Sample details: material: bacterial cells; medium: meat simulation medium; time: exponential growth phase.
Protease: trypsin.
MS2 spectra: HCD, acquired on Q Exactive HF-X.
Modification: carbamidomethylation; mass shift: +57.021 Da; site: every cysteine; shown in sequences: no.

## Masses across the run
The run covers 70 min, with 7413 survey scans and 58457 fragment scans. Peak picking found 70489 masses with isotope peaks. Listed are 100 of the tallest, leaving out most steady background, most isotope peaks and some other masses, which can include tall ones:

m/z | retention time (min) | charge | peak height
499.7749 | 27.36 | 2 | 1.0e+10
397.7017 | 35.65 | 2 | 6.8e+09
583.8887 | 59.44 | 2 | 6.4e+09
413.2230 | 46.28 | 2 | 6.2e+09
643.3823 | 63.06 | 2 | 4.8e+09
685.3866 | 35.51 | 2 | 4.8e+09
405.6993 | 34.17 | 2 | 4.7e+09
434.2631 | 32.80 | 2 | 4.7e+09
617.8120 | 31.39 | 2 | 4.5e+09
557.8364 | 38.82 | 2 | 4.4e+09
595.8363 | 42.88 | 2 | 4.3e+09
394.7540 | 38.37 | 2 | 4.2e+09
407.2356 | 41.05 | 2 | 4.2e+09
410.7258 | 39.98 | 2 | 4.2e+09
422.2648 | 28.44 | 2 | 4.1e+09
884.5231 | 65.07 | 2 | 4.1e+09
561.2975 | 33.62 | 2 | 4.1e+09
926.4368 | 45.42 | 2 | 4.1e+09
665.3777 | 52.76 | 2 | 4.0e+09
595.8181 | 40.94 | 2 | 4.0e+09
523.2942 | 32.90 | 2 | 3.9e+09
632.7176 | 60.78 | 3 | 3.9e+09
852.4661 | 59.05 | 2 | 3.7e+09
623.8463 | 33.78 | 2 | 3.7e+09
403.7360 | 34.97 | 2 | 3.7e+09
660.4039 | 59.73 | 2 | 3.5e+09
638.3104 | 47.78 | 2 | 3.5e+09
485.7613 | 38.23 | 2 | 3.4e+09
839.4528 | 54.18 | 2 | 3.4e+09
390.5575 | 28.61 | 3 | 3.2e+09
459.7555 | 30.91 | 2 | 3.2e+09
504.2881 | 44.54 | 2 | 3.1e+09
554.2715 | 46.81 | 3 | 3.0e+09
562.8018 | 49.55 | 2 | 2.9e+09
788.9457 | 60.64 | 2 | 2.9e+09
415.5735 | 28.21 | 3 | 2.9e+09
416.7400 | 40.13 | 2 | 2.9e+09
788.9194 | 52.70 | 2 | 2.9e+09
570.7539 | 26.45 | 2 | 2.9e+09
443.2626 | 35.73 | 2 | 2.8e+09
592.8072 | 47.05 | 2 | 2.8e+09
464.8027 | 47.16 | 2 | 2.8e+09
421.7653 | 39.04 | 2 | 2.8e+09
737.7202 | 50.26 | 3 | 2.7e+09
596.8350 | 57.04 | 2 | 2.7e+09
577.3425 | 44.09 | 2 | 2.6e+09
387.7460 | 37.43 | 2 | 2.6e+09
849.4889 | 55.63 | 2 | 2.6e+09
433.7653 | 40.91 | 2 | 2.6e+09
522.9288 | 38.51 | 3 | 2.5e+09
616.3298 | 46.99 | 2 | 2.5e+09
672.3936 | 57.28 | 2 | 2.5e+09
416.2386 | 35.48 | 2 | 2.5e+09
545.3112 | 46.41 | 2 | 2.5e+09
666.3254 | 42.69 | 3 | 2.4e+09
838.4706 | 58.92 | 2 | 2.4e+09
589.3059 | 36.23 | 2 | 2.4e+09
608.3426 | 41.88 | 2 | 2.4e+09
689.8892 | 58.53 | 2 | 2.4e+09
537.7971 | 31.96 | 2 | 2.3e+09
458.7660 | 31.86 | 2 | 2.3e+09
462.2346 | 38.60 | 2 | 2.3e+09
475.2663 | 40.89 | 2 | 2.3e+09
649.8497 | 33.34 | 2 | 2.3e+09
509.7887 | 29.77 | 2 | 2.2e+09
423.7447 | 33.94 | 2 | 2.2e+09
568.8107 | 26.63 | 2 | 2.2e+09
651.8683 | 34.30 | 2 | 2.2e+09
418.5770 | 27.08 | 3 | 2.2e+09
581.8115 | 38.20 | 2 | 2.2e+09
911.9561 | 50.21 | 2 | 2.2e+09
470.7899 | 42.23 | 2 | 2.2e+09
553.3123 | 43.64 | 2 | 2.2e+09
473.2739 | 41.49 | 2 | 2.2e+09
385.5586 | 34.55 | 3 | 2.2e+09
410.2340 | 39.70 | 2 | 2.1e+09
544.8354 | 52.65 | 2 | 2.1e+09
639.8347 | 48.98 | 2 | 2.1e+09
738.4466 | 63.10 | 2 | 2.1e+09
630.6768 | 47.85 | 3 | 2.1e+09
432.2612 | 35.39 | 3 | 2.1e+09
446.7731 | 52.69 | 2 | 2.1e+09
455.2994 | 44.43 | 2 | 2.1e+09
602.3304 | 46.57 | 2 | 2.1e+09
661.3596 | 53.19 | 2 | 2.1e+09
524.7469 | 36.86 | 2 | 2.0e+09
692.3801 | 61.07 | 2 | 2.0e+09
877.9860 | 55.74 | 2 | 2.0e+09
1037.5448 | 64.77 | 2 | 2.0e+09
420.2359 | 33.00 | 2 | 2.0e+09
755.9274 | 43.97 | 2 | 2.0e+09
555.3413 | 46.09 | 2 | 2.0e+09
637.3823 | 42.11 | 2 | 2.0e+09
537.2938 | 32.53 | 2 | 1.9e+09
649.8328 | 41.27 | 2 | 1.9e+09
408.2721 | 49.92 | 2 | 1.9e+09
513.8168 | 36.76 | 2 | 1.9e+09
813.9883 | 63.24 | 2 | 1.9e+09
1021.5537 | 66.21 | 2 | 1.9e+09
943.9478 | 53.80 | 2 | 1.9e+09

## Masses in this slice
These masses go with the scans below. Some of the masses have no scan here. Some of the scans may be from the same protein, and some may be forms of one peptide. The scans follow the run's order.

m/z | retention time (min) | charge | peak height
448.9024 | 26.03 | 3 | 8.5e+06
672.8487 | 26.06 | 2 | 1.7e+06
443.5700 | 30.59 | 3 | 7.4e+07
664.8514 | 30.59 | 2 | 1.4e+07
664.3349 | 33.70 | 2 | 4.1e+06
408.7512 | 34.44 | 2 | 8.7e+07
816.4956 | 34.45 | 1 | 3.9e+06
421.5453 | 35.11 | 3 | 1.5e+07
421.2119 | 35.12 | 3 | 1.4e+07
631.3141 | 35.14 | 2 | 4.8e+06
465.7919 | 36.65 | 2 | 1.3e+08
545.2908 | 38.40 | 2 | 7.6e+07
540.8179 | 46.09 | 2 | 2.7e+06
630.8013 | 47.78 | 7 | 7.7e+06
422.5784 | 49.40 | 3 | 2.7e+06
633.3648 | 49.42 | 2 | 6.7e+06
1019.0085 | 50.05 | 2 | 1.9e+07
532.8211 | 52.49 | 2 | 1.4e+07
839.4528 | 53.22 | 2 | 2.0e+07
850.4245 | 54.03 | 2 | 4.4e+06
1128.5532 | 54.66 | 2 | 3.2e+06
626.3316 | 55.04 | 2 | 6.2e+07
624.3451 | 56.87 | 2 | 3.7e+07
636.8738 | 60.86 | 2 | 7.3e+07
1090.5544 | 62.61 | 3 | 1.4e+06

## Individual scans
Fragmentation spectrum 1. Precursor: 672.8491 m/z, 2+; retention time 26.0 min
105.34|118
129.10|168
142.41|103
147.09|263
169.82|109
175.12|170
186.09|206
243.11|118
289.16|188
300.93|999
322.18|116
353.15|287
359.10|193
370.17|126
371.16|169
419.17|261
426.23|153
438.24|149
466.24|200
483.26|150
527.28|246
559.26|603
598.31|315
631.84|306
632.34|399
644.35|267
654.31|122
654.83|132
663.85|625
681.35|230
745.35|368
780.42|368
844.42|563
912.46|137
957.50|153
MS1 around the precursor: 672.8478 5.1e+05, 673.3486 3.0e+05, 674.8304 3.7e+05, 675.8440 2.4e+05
Top hit: QGTTIVM(ox)ATHNR 99%
From: Cell division ATP-binding protein FtsE (ftsE, A0A1D2LB10)
Marked peaks:
  175.12 y1
  186.09 b2
  289.16 y2
  370.17 b4-H2O
  371.16 b4-NH3
  426.23 y3
  483.26 b5-H2O
  527.28 y4
  598.31 y5
  663.85 p-H2O^2
  681.35 y6-CH4SO
  745.35 y6
  780.42 y7-CH4SO
  844.42 y7
  957.50 y8

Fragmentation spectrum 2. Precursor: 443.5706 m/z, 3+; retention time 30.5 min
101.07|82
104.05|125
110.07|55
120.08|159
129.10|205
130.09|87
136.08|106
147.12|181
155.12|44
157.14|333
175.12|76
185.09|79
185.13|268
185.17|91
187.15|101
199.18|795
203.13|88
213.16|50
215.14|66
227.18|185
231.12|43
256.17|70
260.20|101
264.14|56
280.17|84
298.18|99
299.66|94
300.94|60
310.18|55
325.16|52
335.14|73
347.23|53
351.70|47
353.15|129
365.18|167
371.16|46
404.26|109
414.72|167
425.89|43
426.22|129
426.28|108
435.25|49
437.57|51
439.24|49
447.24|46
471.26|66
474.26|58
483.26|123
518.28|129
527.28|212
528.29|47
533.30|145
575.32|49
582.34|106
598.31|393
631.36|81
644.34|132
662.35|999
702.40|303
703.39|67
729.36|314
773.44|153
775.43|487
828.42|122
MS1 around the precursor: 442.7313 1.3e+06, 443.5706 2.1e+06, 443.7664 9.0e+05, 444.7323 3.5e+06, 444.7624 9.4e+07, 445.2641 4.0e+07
Against scan 1, the neutral mass is about 15.99 Da lighter. Recurring here: scan 1's y1, y3, y4 and y5. Shifted by that mass: that scan's y6 to 729.36, y7 to 828.42.
Top hit: QGTTIVMATHNR 90%
From: Cell division ATP-binding protein FtsE (ftsE, A0A1D2LB10)
Marked peaks:
  101.07 a1
  104.05 imm(M)
  110.07 imm(H)
  175.12 y1
  264.14 y4^2
  299.66 y5^2
  365.18 y6^2
  371.16 b4-NH3
  414.72 y7^2
  426.22 y3
  437.57 p-H2O^3
  471.26 y8^2
  483.26 b5-H2O
  527.28 y4
  582.34 b6-H2O
  598.31 y5
  729.36 y6
  828.42 y7
Looks chimeric with: LAAIAHYK, charge 2, m/z 443.77; its peaks: y1 147.12, b2 185.13, b3 256.17, y2 310.18, y3 447.24, y4 518.28, y5 631.36, y6 702.40, y7 773.44

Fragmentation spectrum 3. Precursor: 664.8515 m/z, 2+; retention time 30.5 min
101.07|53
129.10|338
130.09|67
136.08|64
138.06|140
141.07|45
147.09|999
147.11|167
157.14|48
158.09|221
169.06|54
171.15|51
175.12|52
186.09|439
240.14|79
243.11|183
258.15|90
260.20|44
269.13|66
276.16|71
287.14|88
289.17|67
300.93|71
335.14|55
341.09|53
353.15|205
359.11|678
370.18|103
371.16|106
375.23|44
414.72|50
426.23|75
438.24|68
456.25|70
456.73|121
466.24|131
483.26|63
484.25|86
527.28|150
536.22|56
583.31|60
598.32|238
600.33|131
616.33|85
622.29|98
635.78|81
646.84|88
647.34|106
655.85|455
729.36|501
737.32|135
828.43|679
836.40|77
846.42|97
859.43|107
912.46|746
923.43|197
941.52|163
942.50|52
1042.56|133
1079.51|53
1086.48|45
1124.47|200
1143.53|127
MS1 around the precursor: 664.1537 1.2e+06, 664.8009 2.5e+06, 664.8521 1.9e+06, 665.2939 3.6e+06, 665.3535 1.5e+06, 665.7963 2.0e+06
Same neutral mass as scan 2, at another charge and at about the same time. Recurring here: scan 2's y1, y3, y4, y5, y6, y7 and y7^2.
Top hit: QGTTIVMATHNR 99%
From: Cell division ATP-binding protein FtsE (ftsE, A0A1D2LB10)
Marked peaks:
  101.07 a1
  158.09 a2
  169.06 b2-NH3
  175.12 y1
  186.09 b2
  269.13 b3-H2O
  287.14 b3
  289.17 y2
  370.18 b4-H2O
  371.16 b4-NH3
  414.72 y7^2
  426.23 y3
  483.26 b5-H2O
  484.25 b5-NH3
  527.28 y4
  583.31 b6-NH3
  598.32 y5
  655.85 p-H2O^2
  729.36 y6
  828.43 y7
  941.52 y8
  1042.56 y9
Looks chimeric with: NAGYSVDGAM(ox)AEK, charge 2, m/z 664.80; its peaks: y1 147.11, b3 243.11, y2 276.16, y6 622.29, y7 737.32, y8 836.40, y9 923.43

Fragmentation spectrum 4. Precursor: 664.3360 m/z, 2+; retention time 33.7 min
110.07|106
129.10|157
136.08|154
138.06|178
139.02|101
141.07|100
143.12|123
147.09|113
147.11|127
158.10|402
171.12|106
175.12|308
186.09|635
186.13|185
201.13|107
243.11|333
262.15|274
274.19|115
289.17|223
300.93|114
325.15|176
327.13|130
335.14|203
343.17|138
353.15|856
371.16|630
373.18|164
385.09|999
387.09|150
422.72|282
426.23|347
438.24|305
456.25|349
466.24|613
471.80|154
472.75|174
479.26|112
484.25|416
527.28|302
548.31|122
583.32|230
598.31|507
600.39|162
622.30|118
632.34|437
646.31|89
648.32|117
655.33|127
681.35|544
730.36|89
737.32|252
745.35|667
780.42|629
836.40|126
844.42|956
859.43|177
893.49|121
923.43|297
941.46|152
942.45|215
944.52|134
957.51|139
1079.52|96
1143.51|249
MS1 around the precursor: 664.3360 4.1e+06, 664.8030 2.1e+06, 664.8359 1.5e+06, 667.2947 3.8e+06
Against scan 1, this peptide measures about 17.03 Da lighter. Shared peaks include that scan's y1, y2, y3, y4, y5, y6, y7 and y8.
Top hit: (pyro)-QGTTIVM(ox)ATHNR 99%
From: Cell division ATP-binding protein FtsE (ftsE, A0A1D2LB10)
Marked peaks:
  110.07 imm(H)
  141.07 a2
  158.10 y1-NH3
  175.12 y1
  289.17 y2
  343.17 a4
  353.15 b4-H2O
  371.16 b4
  373.18 y6^2
  422.72 y7^2
  426.23 y3
  456.25 a5
  466.24 b5-H2O
  479.26 y8^2
  484.25 b5
  527.28 y4
  583.32 b6
  598.31 y5
  632.34 p-CH4SO^2
  655.33 p-H2O^2
  681.35 y6-CH4SO
  730.36 b7
  745.35 y6
  780.42 y7-CH4SO
  844.42 y7
  957.51 y8
Looks chimeric with: NAGYSVDGAM(ox)AEK, charge 2, m/z 664.80; its peaks: y1 147.11, b2 186.09, b3 243.11, y6 622.30, y7 737.32, y8 836.40, y9 923.43, y11 1143.51

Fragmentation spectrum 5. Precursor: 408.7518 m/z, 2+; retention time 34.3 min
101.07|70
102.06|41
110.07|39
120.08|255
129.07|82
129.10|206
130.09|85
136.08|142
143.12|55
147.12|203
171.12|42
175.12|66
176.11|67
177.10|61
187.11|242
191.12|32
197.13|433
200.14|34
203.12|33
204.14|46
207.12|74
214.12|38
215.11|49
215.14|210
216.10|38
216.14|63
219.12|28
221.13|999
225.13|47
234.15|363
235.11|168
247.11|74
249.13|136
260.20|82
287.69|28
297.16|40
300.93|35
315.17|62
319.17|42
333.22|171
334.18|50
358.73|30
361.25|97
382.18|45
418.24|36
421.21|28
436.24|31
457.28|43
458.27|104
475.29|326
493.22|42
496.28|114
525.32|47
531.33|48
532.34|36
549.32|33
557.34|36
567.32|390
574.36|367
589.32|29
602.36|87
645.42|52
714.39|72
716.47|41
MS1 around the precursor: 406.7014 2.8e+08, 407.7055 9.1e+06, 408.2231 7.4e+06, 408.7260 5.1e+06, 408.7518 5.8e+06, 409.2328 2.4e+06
Top hit: EIVNTLK 95%
From: Cell division ATP-binding protein FtsE (ftsE, A0A1D2LB10)
Marked peaks:
  102.06 a1
  129.10 y1-H2O
  130.09 y1-NH3
  147.12 y1
  215.14 a2
  225.13 b2-H2O
  260.20 y2
  287.69 y5^2
  297.16 internal VNT-H2O
  315.17 internal VNT
  361.25 y3
  457.28 y4-H2O
  458.27 y4-NH3
  475.29 y4
  557.34 y5-NH3
  574.36 y5

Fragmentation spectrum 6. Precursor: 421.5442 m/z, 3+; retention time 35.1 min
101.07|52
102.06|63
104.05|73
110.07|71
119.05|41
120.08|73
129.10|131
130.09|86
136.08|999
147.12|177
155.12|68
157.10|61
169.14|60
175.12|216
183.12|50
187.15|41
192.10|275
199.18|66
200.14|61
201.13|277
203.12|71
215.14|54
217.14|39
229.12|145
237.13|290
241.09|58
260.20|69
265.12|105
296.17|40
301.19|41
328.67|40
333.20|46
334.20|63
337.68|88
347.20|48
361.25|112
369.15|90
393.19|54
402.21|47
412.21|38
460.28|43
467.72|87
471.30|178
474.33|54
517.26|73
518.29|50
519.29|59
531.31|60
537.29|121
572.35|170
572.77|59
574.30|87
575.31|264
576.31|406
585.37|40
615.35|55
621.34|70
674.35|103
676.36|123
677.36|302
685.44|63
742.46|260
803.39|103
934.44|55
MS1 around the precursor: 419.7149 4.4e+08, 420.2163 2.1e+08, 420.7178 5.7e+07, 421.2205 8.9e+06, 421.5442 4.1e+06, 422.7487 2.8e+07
Top hit: VEVMEHTNFR isolated at M+1 99%
From: Putative 2'-O-ribose RNA methyltransferase (yqxC, A0A1D2JWQ7)
Marked peaks:
  102.06 imm(E)
  104.05 imm(M)
  110.07 imm(H)
  120.08 imm(F)
  175.12 y1
  201.13 a2
  229.12 b2
  328.67 y5-H2O^2
  337.68 y5^2
  393.19 y6-H2O^2
  467.72 y7^2
  517.26 y8^2
  537.29 y4
  572.77 y9-H2O^2
  674.35 y5
  803.39 y6
  934.44 y7

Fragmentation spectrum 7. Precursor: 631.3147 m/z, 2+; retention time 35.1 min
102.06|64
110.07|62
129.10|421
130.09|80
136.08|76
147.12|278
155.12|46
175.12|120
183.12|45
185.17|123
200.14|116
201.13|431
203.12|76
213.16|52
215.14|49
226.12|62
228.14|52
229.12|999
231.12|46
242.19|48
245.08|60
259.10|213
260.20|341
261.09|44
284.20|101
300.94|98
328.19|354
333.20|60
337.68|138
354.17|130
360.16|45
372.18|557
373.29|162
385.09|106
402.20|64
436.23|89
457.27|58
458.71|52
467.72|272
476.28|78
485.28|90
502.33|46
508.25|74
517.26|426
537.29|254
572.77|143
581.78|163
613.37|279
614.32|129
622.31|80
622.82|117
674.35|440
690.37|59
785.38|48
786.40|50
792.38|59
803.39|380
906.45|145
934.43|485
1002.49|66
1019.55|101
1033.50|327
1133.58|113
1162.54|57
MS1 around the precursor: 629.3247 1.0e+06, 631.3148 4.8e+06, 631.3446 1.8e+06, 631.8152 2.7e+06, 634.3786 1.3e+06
Top hit: VEVMEHTNFR 99%
From: Putative 2'-O-ribose RNA methyltransferase (yqxC, A0A1D2JWQ7)
Marked peaks:
  102.06 imm(E)
  110.07 imm(H)
  175.12 y1
  201.13 a2
  203.12 internal VM-CO
  229.12 b2
  231.12 internal VM
  261.09 internal ME
  328.19 b3
  337.68 y5^2
  354.17 b6-H2O^2
  360.16 internal EVM
  402.20 y6^2
  436.23 y3
  458.71 y7-H2O^2
  467.72 y7^2
  508.25 y8-H2O^2
  517.26 y8^2
  537.29 y4
  572.77 y9-H2O^2
  581.78 y9^2
  622.31 p-H2O^2
  622.82 p-H2O^2 M+1
  674.35 y5
  785.38 y6-H2O
  803.39 y6
  934.43 y7
  1033.50 y8
  1162.54 y9
Looks chimeric with: KNITDVDSEIK, charge 2, m/z 631.35; its peaks: y1 147.12, y2 260.20, y4 476.28, y8 906.45, b9 1002.49, y9 1019.55

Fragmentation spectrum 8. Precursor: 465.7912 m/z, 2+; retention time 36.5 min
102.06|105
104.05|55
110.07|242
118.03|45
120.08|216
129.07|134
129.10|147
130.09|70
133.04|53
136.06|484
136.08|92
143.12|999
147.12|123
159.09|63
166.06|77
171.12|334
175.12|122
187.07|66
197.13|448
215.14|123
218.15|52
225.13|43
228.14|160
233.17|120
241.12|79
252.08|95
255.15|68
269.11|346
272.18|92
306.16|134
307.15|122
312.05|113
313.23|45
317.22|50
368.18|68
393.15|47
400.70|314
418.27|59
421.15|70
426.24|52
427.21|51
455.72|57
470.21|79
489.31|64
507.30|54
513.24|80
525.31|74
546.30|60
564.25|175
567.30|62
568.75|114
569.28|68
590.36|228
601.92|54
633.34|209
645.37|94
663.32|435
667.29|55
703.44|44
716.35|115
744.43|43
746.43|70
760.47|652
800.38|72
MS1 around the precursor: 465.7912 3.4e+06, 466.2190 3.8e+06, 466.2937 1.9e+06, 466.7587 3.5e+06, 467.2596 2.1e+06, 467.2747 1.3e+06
Top hit: AVGLTATVAK 99%
From: 23S rRNA (Guanosine(2251)-2'-O)-methyltransferase RlmB (rlmB, A0A1D2KGZ7)
Marked peaks:
  129.10 y1-H2O
  130.09 y1-NH3
  143.12 a2
  147.12 y1
  171.12 b2
  218.15 y2
  228.14 b3
  317.22 y3
  418.27 y4
  489.31 y5
  590.36 y6
  760.47 y8

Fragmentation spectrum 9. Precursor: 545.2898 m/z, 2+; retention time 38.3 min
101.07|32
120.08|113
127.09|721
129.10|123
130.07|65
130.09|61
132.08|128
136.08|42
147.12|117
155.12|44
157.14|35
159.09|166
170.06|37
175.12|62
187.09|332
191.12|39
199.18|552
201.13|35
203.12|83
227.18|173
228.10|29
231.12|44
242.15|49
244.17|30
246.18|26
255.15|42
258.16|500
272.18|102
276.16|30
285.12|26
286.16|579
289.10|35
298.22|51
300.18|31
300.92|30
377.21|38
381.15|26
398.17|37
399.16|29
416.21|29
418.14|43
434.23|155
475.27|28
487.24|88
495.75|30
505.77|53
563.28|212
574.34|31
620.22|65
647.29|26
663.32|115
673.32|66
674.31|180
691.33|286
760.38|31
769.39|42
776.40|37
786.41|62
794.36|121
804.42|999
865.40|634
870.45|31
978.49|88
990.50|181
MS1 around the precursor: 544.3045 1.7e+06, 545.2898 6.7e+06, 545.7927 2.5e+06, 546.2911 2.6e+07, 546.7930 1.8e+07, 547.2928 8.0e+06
Top hit: VWLQEGTEK 99%
From: 23S rRNA (Guanosine(2251)-2'-O)-methyltransferase RlmB (rlmB, A0A1D2KGZ7)
Marked peaks:
  101.07 imm(Q)
  129.10 y1-H2O
  130.09 y1-NH3
  147.12 y1
  159.09 imm(W)
  242.15 internal LQ
  258.16 a2
  272.18 internal WL-CO
  276.16 y2
  286.16 b2
  300.18 internal WL
  377.21 y3
  434.23 y4
  487.24 y8-NH3^2
  495.75 y8^2
  563.28 y5
  673.32 y6-H2O
  674.31 y6-NH3
  691.33 y6
  786.41 y7-H2O
  804.42 y7
  990.50 y8

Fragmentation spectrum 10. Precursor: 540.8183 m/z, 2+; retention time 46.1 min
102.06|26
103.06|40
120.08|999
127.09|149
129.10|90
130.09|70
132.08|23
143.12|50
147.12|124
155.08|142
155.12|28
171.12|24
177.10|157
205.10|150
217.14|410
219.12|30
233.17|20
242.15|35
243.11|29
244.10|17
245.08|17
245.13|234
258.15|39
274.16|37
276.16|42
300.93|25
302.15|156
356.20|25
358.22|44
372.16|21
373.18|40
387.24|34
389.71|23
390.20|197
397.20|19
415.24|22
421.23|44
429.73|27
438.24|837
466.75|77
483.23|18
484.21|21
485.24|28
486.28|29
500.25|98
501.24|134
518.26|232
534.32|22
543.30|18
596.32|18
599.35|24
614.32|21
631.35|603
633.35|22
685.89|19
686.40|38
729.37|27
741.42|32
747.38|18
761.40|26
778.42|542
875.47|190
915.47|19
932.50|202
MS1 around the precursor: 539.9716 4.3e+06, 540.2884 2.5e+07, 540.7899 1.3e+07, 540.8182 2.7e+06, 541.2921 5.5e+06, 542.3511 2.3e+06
Top hit: AVM(ox)AGLVYIK 60%; anything else 40%
From: Putative 2'-O-ribose RNA methyltransferase (yqxC, A0A1D2JWQ7), if the peptide is right
Marked peaks:
  130.09 y1-NH3
  143.12 a2
  147.12 y1
  171.12 b2

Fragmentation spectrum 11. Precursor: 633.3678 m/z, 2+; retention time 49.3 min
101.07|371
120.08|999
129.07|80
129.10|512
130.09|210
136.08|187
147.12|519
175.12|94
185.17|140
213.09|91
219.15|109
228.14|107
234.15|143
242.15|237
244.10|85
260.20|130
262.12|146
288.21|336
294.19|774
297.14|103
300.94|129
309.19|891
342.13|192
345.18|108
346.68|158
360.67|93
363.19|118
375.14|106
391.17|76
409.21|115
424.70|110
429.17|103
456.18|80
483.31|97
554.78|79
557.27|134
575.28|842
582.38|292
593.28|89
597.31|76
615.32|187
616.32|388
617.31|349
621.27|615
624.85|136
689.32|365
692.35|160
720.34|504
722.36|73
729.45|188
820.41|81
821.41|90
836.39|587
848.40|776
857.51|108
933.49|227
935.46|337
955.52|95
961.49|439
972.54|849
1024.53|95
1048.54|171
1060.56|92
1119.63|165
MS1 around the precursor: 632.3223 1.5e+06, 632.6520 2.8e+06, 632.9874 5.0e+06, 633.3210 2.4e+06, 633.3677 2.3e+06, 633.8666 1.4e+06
Top hit: RGIGVVFQDFK 90%
From: Cell division ATP-binding protein FtsE (ftsE, A0A1D2LB10)
Marked peaks:
  101.07 imm(Q)
  120.08 imm(F)
  129.10 y1-H2O
  130.09 y1-NH3
  147.12 y1
  228.14 internal GIG
  294.19 y2
  391.17 internal FQD
  409.21 y3
  483.31 b5
  582.38 b6
  624.85 p-NH3^2
  729.45 b7
  857.51 b8
  955.52 b9-NH3
  972.54 b9
Looks chimeric with: DREGYVQIVFNPDESK, charge 3, m/z 632.65; its peaks: y2 234.15, y3 363.19, y5 575.28, b5 621.27, y6 689.32, b6 720.34, y7 836.39, b7 848.40, y8 935.46, b8 961.49, y9 1048.54, b9 1060.56

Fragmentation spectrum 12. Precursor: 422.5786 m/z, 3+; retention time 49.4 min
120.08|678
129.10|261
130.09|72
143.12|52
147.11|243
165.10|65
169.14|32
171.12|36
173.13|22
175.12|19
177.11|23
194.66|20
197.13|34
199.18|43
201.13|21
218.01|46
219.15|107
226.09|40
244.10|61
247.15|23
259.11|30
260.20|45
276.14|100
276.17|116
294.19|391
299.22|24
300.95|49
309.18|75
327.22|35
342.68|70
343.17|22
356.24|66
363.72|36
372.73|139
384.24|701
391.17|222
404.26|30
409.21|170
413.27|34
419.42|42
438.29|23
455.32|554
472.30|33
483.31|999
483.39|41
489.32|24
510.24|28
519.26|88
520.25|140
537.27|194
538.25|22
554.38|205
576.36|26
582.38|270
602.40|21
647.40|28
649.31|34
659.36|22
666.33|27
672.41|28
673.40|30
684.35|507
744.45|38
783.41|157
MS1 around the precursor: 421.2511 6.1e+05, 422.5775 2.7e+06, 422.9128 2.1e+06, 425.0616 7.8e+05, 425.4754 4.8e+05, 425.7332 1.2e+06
The same neutral mass as scan 11, in a different charge state and at about the same time. Shared peaks include that scan's b5, b6, y1, y2 and y3.
Top hit: RGIGVVFQDFK 99%
From: Cell division ATP-binding protein FtsE (ftsE, A0A1D2LB10)
Marked peaks:
  120.08 imm(F)
  129.10 y1-H2O
  130.09 y1-NH3
  143.12 internal GI-CO
  147.11 y1
  171.12 internal GI
  219.15 internal VF-CO
  244.10 internal QD
  247.15 internal VF
  276.14 internal FQ
  276.17 y2-H2O
  294.19 y2
  299.22 a3
  327.22 b3
  342.68 y5^2
  356.24 a4
  384.24 b4
  391.17 internal FQD
  409.21 y3
  455.32 a5
  483.31 b5
  519.26 y4-H2O
  520.25 y4-NH3
  537.27 y4
  554.38 a6
  582.38 b6
  666.33 y5-H2O
  684.35 y5
  783.41 y6

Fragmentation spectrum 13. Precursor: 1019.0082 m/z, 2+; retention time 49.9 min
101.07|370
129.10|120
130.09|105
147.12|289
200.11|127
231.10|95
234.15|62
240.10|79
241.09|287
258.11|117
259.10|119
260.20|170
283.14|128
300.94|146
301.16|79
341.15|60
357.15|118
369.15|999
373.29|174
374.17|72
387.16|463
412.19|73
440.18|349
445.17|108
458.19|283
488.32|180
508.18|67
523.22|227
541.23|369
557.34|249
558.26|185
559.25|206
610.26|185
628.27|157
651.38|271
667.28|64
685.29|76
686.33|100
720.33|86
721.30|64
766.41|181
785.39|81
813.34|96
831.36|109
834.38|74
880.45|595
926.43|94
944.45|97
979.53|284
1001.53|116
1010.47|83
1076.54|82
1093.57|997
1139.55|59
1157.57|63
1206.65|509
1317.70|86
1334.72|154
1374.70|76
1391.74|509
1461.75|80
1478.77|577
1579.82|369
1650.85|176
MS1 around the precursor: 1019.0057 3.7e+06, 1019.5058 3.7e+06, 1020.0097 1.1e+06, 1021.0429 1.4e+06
Top hit: EEQATSGQINVNDYDLIK 99%
From: Cell division ATP-binding protein FtsE (ftsE, A0A1D2LB10)
Marked peaks:
  101.07 imm(Q)
  129.10 y1-H2O
  130.09 y1-NH3
  147.12 y1
  200.11 internal QA
  231.10 a2
  240.10 internal EQ-H2O
  241.09 b2-H2O
  258.11 internal EQ
  259.10 b2
  260.20 y2
  283.14 internal QAT-H2O
  301.16 internal QAT
  369.15 b3-H2O
  373.29 y3
  374.17 internal TSGQ
  387.16 b3
  440.18 b4-H2O
  458.19 b4
  488.32 y4
  508.18 internal NDYD
  541.23 b5-H2O
  559.25 b5
  628.27 b6-H2O
  651.38 y5
  685.29 b7-H2O
  766.41 y6
  831.36 b8
  880.45 y7
  926.43 b9-H2O
  944.45 b9
  979.53 y8
  1076.54 y9-NH3
  1093.57 y9
  1139.55 b11-H2O
  1157.57 b11
  1206.65 y10
  1317.70 y11-NH3
  1334.72 y11
  1374.70 y12-NH3
  1391.74 y12
  1461.75 y13-NH3
  1478.77 y13
  1579.82 y14
  1650.85 y15

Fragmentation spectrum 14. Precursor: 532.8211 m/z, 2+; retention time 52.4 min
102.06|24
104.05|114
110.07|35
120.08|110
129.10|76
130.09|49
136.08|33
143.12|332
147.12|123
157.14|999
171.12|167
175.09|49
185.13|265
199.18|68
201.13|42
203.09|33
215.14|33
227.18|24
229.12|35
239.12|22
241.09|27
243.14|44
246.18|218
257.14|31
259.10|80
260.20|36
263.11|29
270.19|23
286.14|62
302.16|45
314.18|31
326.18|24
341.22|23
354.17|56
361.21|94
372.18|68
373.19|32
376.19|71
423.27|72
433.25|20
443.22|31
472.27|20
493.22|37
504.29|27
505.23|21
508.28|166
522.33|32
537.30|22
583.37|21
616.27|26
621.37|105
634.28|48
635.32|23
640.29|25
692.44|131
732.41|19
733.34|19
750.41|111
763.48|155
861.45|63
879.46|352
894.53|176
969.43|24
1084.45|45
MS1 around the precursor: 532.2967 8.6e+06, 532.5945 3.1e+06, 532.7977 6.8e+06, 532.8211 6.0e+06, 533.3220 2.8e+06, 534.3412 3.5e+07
Top hit: AVMAGLVYIK 99%
From: Putative 2'-O-ribose RNA methyltransferase (yqxC, A0A1D2JWQ7)
Marked peaks:
  104.05 imm(M)
  129.10 y1-H2O
  130.09 y1-NH3
  136.08 imm(Y)
  143.12 a2
  147.12 y1
  171.12 b2
  260.20 y2
  270.19 internal GLV
  302.16 b3
  341.22 internal AGLV
  373.19 b4
  423.27 y3
  433.25 internal GLVY
  522.33 y4
  692.44 y6
  763.48 y7
  894.53 y8
Looks chimeric with: AIEEIFDVK, charge 2, m/z 532.30; its peaks: b2 185.13, y2 246.18, b3 314.18, y3 361.21, b4 443.22, y4 508.28, y5 621.37, y6 750.41, y7 879.46

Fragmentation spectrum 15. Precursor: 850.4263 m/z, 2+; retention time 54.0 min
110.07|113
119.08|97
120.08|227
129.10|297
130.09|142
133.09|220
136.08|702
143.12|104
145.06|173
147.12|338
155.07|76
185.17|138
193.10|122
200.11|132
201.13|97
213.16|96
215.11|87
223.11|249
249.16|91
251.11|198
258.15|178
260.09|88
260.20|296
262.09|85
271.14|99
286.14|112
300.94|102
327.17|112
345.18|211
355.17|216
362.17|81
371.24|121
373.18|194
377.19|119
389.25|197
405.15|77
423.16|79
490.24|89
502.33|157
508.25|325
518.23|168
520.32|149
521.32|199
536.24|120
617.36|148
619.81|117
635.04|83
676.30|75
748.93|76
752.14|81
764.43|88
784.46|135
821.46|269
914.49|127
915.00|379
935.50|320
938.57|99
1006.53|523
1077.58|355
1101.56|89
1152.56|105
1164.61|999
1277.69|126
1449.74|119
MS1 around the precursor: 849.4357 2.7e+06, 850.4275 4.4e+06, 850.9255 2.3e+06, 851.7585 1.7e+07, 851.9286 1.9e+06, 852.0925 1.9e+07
Top hit: YSN(deam)GISAANGFDIEIK 98%
From: Cell division ATP-binding protein FtsE (ftsE, A0A1D2LB10)
Marked peaks:
  120.08 imm(F)
  129.10 y1-H2O
  130.09 y1-NH3
  136.08 imm(Y)
  147.12 y1
  201.13 internal IS
  223.11 a2
  251.11 b2
  258.15 internal GIS
  260.09 internal SN(deam)G
  260.20 y2
  286.14 internal N(deam)GI
  371.24 y3-H2O
  373.18 internal SN(deam)GI
  389.25 y3
  405.15 b4-H2O
  423.16 b4
  502.33 y4
  508.25 a5
  518.23 b5-H2O
  536.24 b5
  617.36 y5
  676.30 b7-H2O
  764.43 y6
  821.46 y7
  935.50 y8
  1006.53 y9
  1077.58 y10
  1164.61 y11
  1277.69 y12
  1449.74 y14

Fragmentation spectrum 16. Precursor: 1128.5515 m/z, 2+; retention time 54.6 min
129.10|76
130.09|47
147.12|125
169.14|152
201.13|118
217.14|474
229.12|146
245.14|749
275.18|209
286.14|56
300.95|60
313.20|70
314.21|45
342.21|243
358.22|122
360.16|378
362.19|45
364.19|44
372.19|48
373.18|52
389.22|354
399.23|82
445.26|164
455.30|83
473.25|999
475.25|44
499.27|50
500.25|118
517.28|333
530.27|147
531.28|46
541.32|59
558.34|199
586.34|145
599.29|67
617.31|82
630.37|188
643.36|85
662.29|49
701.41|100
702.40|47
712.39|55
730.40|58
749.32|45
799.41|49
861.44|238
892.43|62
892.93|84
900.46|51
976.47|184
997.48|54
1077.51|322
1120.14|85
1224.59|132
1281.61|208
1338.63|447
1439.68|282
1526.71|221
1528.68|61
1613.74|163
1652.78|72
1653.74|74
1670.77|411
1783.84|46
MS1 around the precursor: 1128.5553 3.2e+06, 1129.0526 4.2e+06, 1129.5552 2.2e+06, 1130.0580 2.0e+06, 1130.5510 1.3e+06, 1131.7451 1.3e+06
Top hit: IMLDIGSSTGGFTDCALQNGAK 99%
From: Putative 2'-O-ribose RNA methyltransferase (yqxC, A0A1D2JWQ7)
Marked peaks:
  129.10 y1-H2O
  130.09 y1-NH3
  147.12 y1
  201.13 y2-NH3
  217.14 a2
  229.12 internal LD
  245.14 b2
  275.18 y3
  286.14 internal DIG
  342.21 internal LDI
  358.22 b3
  360.16 internal MLD
  372.19 y4-NH3
  373.18 internal DIGS
  389.22 y4
  399.23 internal LDIG
  445.26 a4
  473.25 b4
  500.25 y5-NH3
  517.28 y5
  558.34 a5
  586.34 b5
  630.37 y6
  643.36 b6
  701.41 y7
  702.40 a7
  712.39 b7-H2O
  730.40 b7
  799.41 b8-H2O
  861.44 y8
  892.43 y18^2
  892.93 y18^2 M+1
  900.46 b9-H2O
  976.47 y9
  997.48 y20-H2O^2
  1077.51 y10
  1224.59 y11
  1281.61 y12
  1338.63 y13
  1439.68 y14
  1526.71 y15
  1613.74 y16
  1653.74 y17-NH3
  1670.77 y17
  1783.84 y18

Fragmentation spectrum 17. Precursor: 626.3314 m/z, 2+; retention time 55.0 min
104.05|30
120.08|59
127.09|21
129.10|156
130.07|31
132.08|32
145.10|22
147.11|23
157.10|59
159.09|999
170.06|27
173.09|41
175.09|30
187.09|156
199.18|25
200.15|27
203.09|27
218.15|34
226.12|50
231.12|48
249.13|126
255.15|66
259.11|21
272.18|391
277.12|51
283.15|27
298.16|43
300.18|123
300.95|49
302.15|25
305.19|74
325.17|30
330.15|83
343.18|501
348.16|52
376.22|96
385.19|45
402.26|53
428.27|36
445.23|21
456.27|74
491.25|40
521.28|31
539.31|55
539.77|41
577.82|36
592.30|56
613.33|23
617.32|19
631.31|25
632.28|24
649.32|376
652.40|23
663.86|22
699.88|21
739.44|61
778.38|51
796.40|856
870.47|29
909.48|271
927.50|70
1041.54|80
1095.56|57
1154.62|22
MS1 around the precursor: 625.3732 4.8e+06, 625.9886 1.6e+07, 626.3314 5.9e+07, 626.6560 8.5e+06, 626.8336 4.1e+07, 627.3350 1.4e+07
Top hit: GVWIFGTDASAK 99%
From: 23S rRNA (Guanosine(2251)-2'-O)-methyltransferase RlmB (rlmB, A0A1D2KGZ7)
Marked peaks:
  120.08 imm(F)
  129.10 a2
  147.11 y1
  157.10 b2
  159.09 imm(W)
  218.15 y2
  272.18 internal WI-CO
  300.18 internal WI
  305.19 y3
  325.17 b3-H2O
  343.18 b3
  376.22 y4
  428.27 a4
  456.27 b4
  491.25 y5
  539.77 y10-NH3^2
  592.30 y6
  617.32 p-H2O^2
  631.31 y7-H2O
  649.32 y7
  778.38 y8-H2O
  796.40 y8
  909.48 y9
  1095.56 y10
Looks chimeric with: EFAMATALNGMSLHGGLR, charge 3, m/z 625.99; its peaks: b2 277.12, b3 348.16, y5 539.31, y6 652.40, y7 739.44, y8 870.47, y9 927.50, y10 1041.54, y11 1154.62

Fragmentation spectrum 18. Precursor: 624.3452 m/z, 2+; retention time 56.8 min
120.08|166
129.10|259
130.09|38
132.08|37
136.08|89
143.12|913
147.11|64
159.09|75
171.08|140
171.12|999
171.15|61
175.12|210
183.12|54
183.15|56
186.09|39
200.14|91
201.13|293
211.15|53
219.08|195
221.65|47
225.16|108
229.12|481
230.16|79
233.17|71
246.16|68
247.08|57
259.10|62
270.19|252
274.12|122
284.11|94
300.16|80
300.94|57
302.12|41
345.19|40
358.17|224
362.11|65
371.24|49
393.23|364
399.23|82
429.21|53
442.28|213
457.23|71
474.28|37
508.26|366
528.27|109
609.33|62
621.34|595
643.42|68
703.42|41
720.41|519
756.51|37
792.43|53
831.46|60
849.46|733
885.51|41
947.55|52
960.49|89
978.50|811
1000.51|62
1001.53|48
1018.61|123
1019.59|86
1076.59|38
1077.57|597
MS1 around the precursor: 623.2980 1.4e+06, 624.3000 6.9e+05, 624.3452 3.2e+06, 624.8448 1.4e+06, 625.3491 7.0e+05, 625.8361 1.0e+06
Top hit: AVVEEVLDFAR 99%
From: Putative 2'-O-ribose RNA methyltransferase (yqxC, A0A1D2JWQ7)
Marked peaks:
  120.08 imm(F)
  143.12 a2
  171.12 b2
  175.12 y1
  201.13 internal VE-CO
  229.12 internal VE
  246.16 y2
  259.10 internal EE
  270.19 b3
  358.17 internal VEE
  371.24 a4
  393.23 y3
  399.23 b4
  457.23 internal VVEE
  508.26 y4
  528.27 b5
  609.33 b6-H2O
  621.34 y5
  720.41 y6
  849.46 y7
  960.49 y8-H2O
  978.50 y8
  1077.57 y9

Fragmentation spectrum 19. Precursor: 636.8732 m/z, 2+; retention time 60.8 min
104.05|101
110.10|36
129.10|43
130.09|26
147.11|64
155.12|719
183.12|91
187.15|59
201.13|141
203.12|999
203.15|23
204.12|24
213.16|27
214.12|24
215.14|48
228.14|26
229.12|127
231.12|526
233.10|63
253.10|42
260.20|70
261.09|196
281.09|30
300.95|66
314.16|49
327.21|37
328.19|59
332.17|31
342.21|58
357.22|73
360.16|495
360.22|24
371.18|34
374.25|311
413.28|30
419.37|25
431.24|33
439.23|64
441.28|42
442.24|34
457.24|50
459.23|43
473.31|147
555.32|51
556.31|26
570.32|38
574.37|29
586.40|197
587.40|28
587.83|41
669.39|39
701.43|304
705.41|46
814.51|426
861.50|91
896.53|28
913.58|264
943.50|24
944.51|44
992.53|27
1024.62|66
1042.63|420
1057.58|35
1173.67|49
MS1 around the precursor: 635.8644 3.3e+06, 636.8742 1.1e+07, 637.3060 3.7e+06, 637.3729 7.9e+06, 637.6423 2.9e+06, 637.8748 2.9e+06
Top hit: VMEVLDLVNLK 99%
From: Cell division ATP-binding protein FtsE (ftsE, A0A1D2LB10)
Marked peaks:
  104.05 imm(M)
  129.10 y1-H2O
  130.09 y1-NH3
  147.11 y1
  201.13 internal EV-CO
  203.12 a2
  213.16 internal VL
  214.12 internal VN
  228.14 internal NL
  229.12 internal EV
  231.12 b2
  233.10 internal ME-CO
  260.20 y2
  261.09 internal ME
  327.21 internal LVN
  328.19 internal VLD
  332.17 a3
  342.21 internal EVL
  357.22 y3-NH3
  360.16 b3
  374.25 y3
  431.24 a4
  441.28 internal VLDL
  457.24 internal EVLD
  459.23 b4
  473.31 y4
  586.40 y5
  701.43 y6
  814.51 y7
  913.58 y8
  1024.62 y9-H2O
  1042.63 y9
  1173.67 y10

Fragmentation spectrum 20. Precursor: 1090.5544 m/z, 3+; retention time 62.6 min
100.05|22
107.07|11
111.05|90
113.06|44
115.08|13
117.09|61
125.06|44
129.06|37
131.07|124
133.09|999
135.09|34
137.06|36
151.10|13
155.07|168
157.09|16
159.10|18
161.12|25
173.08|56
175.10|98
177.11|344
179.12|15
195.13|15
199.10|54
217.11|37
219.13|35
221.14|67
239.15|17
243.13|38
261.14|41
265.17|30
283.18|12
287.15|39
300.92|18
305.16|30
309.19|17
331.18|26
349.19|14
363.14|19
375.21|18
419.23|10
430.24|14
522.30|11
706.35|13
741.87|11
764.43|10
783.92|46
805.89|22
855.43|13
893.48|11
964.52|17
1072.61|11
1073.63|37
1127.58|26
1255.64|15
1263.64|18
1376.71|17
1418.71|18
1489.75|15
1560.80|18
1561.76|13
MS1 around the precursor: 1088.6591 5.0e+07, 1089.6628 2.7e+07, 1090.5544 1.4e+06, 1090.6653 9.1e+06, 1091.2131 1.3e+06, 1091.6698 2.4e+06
Top hit: M(ox)SQLTDQVHQGVAAQVAAYQYAELEDLFK 90%
From: 23S rRNA (Guanosine(2251)-2'-O)-methyltransferase RlmB (rlmB, A0A1D2KGZ7)
Marked peaks:
  363.14 b3
  522.30 y4
  706.35 b13^2
  741.87 b14^2
  764.43 y6
  805.89 b15^2
  855.43 b16^2
  893.48 y7
  964.52 y8
  1127.58 y9
  1255.64 y10
  1418.71 y11
  1489.75 y12
  1560.80 y13

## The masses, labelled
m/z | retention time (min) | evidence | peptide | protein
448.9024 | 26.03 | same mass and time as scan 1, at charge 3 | QGTTIVM(ox)ATHNR | ftsE
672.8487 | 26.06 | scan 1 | QGTTIVM(ox)ATHNR | ftsE
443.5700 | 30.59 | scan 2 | QGTTIVMATHNR | ftsE
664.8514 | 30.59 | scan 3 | QGTTIVMATHNR | ftsE
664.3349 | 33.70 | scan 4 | (pyro)-QGTTIVM(ox)ATHNR | ftsE
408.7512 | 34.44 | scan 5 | EIVNTLK | ftsE
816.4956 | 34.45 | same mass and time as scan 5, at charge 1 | EIVNTLK | ftsE
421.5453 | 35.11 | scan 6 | VEVMEHTNFR isolated at M+1 | yqxC
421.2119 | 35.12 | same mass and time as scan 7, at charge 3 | VEVMEHTNFR | yqxC
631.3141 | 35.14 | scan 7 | VEVMEHTNFR | yqxC
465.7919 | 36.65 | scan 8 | AVGLTATVAK | rlmB
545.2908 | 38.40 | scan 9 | VWLQEGTEK | rlmB
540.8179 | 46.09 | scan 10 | AVM(ox)AGLVYIK (uncertain) | yqxC, if the peptide is right
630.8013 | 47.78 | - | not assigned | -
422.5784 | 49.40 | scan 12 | RGIGVVFQDFK | ftsE
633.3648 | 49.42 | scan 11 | RGIGVVFQDFK | ftsE
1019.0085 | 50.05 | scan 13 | EEQATSGQINVNDYDLIK | ftsE
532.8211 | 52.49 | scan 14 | AVMAGLVYIK | yqxC
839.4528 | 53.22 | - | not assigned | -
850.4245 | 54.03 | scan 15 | YSN(deam)GISAANGFDIEIK | ftsE
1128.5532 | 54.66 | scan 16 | IMLDIGSSTGGFTDCALQNGAK | yqxC
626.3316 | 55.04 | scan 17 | GVWIFGTDASAK | rlmB
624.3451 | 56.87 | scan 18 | AVVEEVLDFAR | yqxC
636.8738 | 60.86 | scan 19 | VMEVLDLVNLK | ftsE
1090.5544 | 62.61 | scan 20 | M(ox)SQLTDQVHQGVAAQVAAYQYAELEDLFK | rlmB

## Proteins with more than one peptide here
- Scans 1, 2, 3, 4, 5, 11, 12, 13, 15 and 19: 6 peptides of Cell division ATP-binding protein FtsE (ftsE, A0A1D2LB10). These scans cover residues 11-26, 51-68, 79-89, 118-128 and 186-204 of its 228 residues.
- Scans 6, 7, 14, 16 and 18: 4 peptides of Putative 2'-O-ribose RNA methyltransferase (yqxC, A0A1D2JWQ7). These scans cover residues 26-35, 84-105, 127-136 and 206-216 of its 274 residues. Scan 10 may belong here too.
- Scans 8, 9, 17 and 20: 4 peptides of 23S rRNA (Guanosine(2251)-2'-O)-methyltransferase RlmB (rlmB, A0A1D2KGZ7). These scans cover residues 25-33, 58-86, 131-140 and 168-179 of its 247 residues.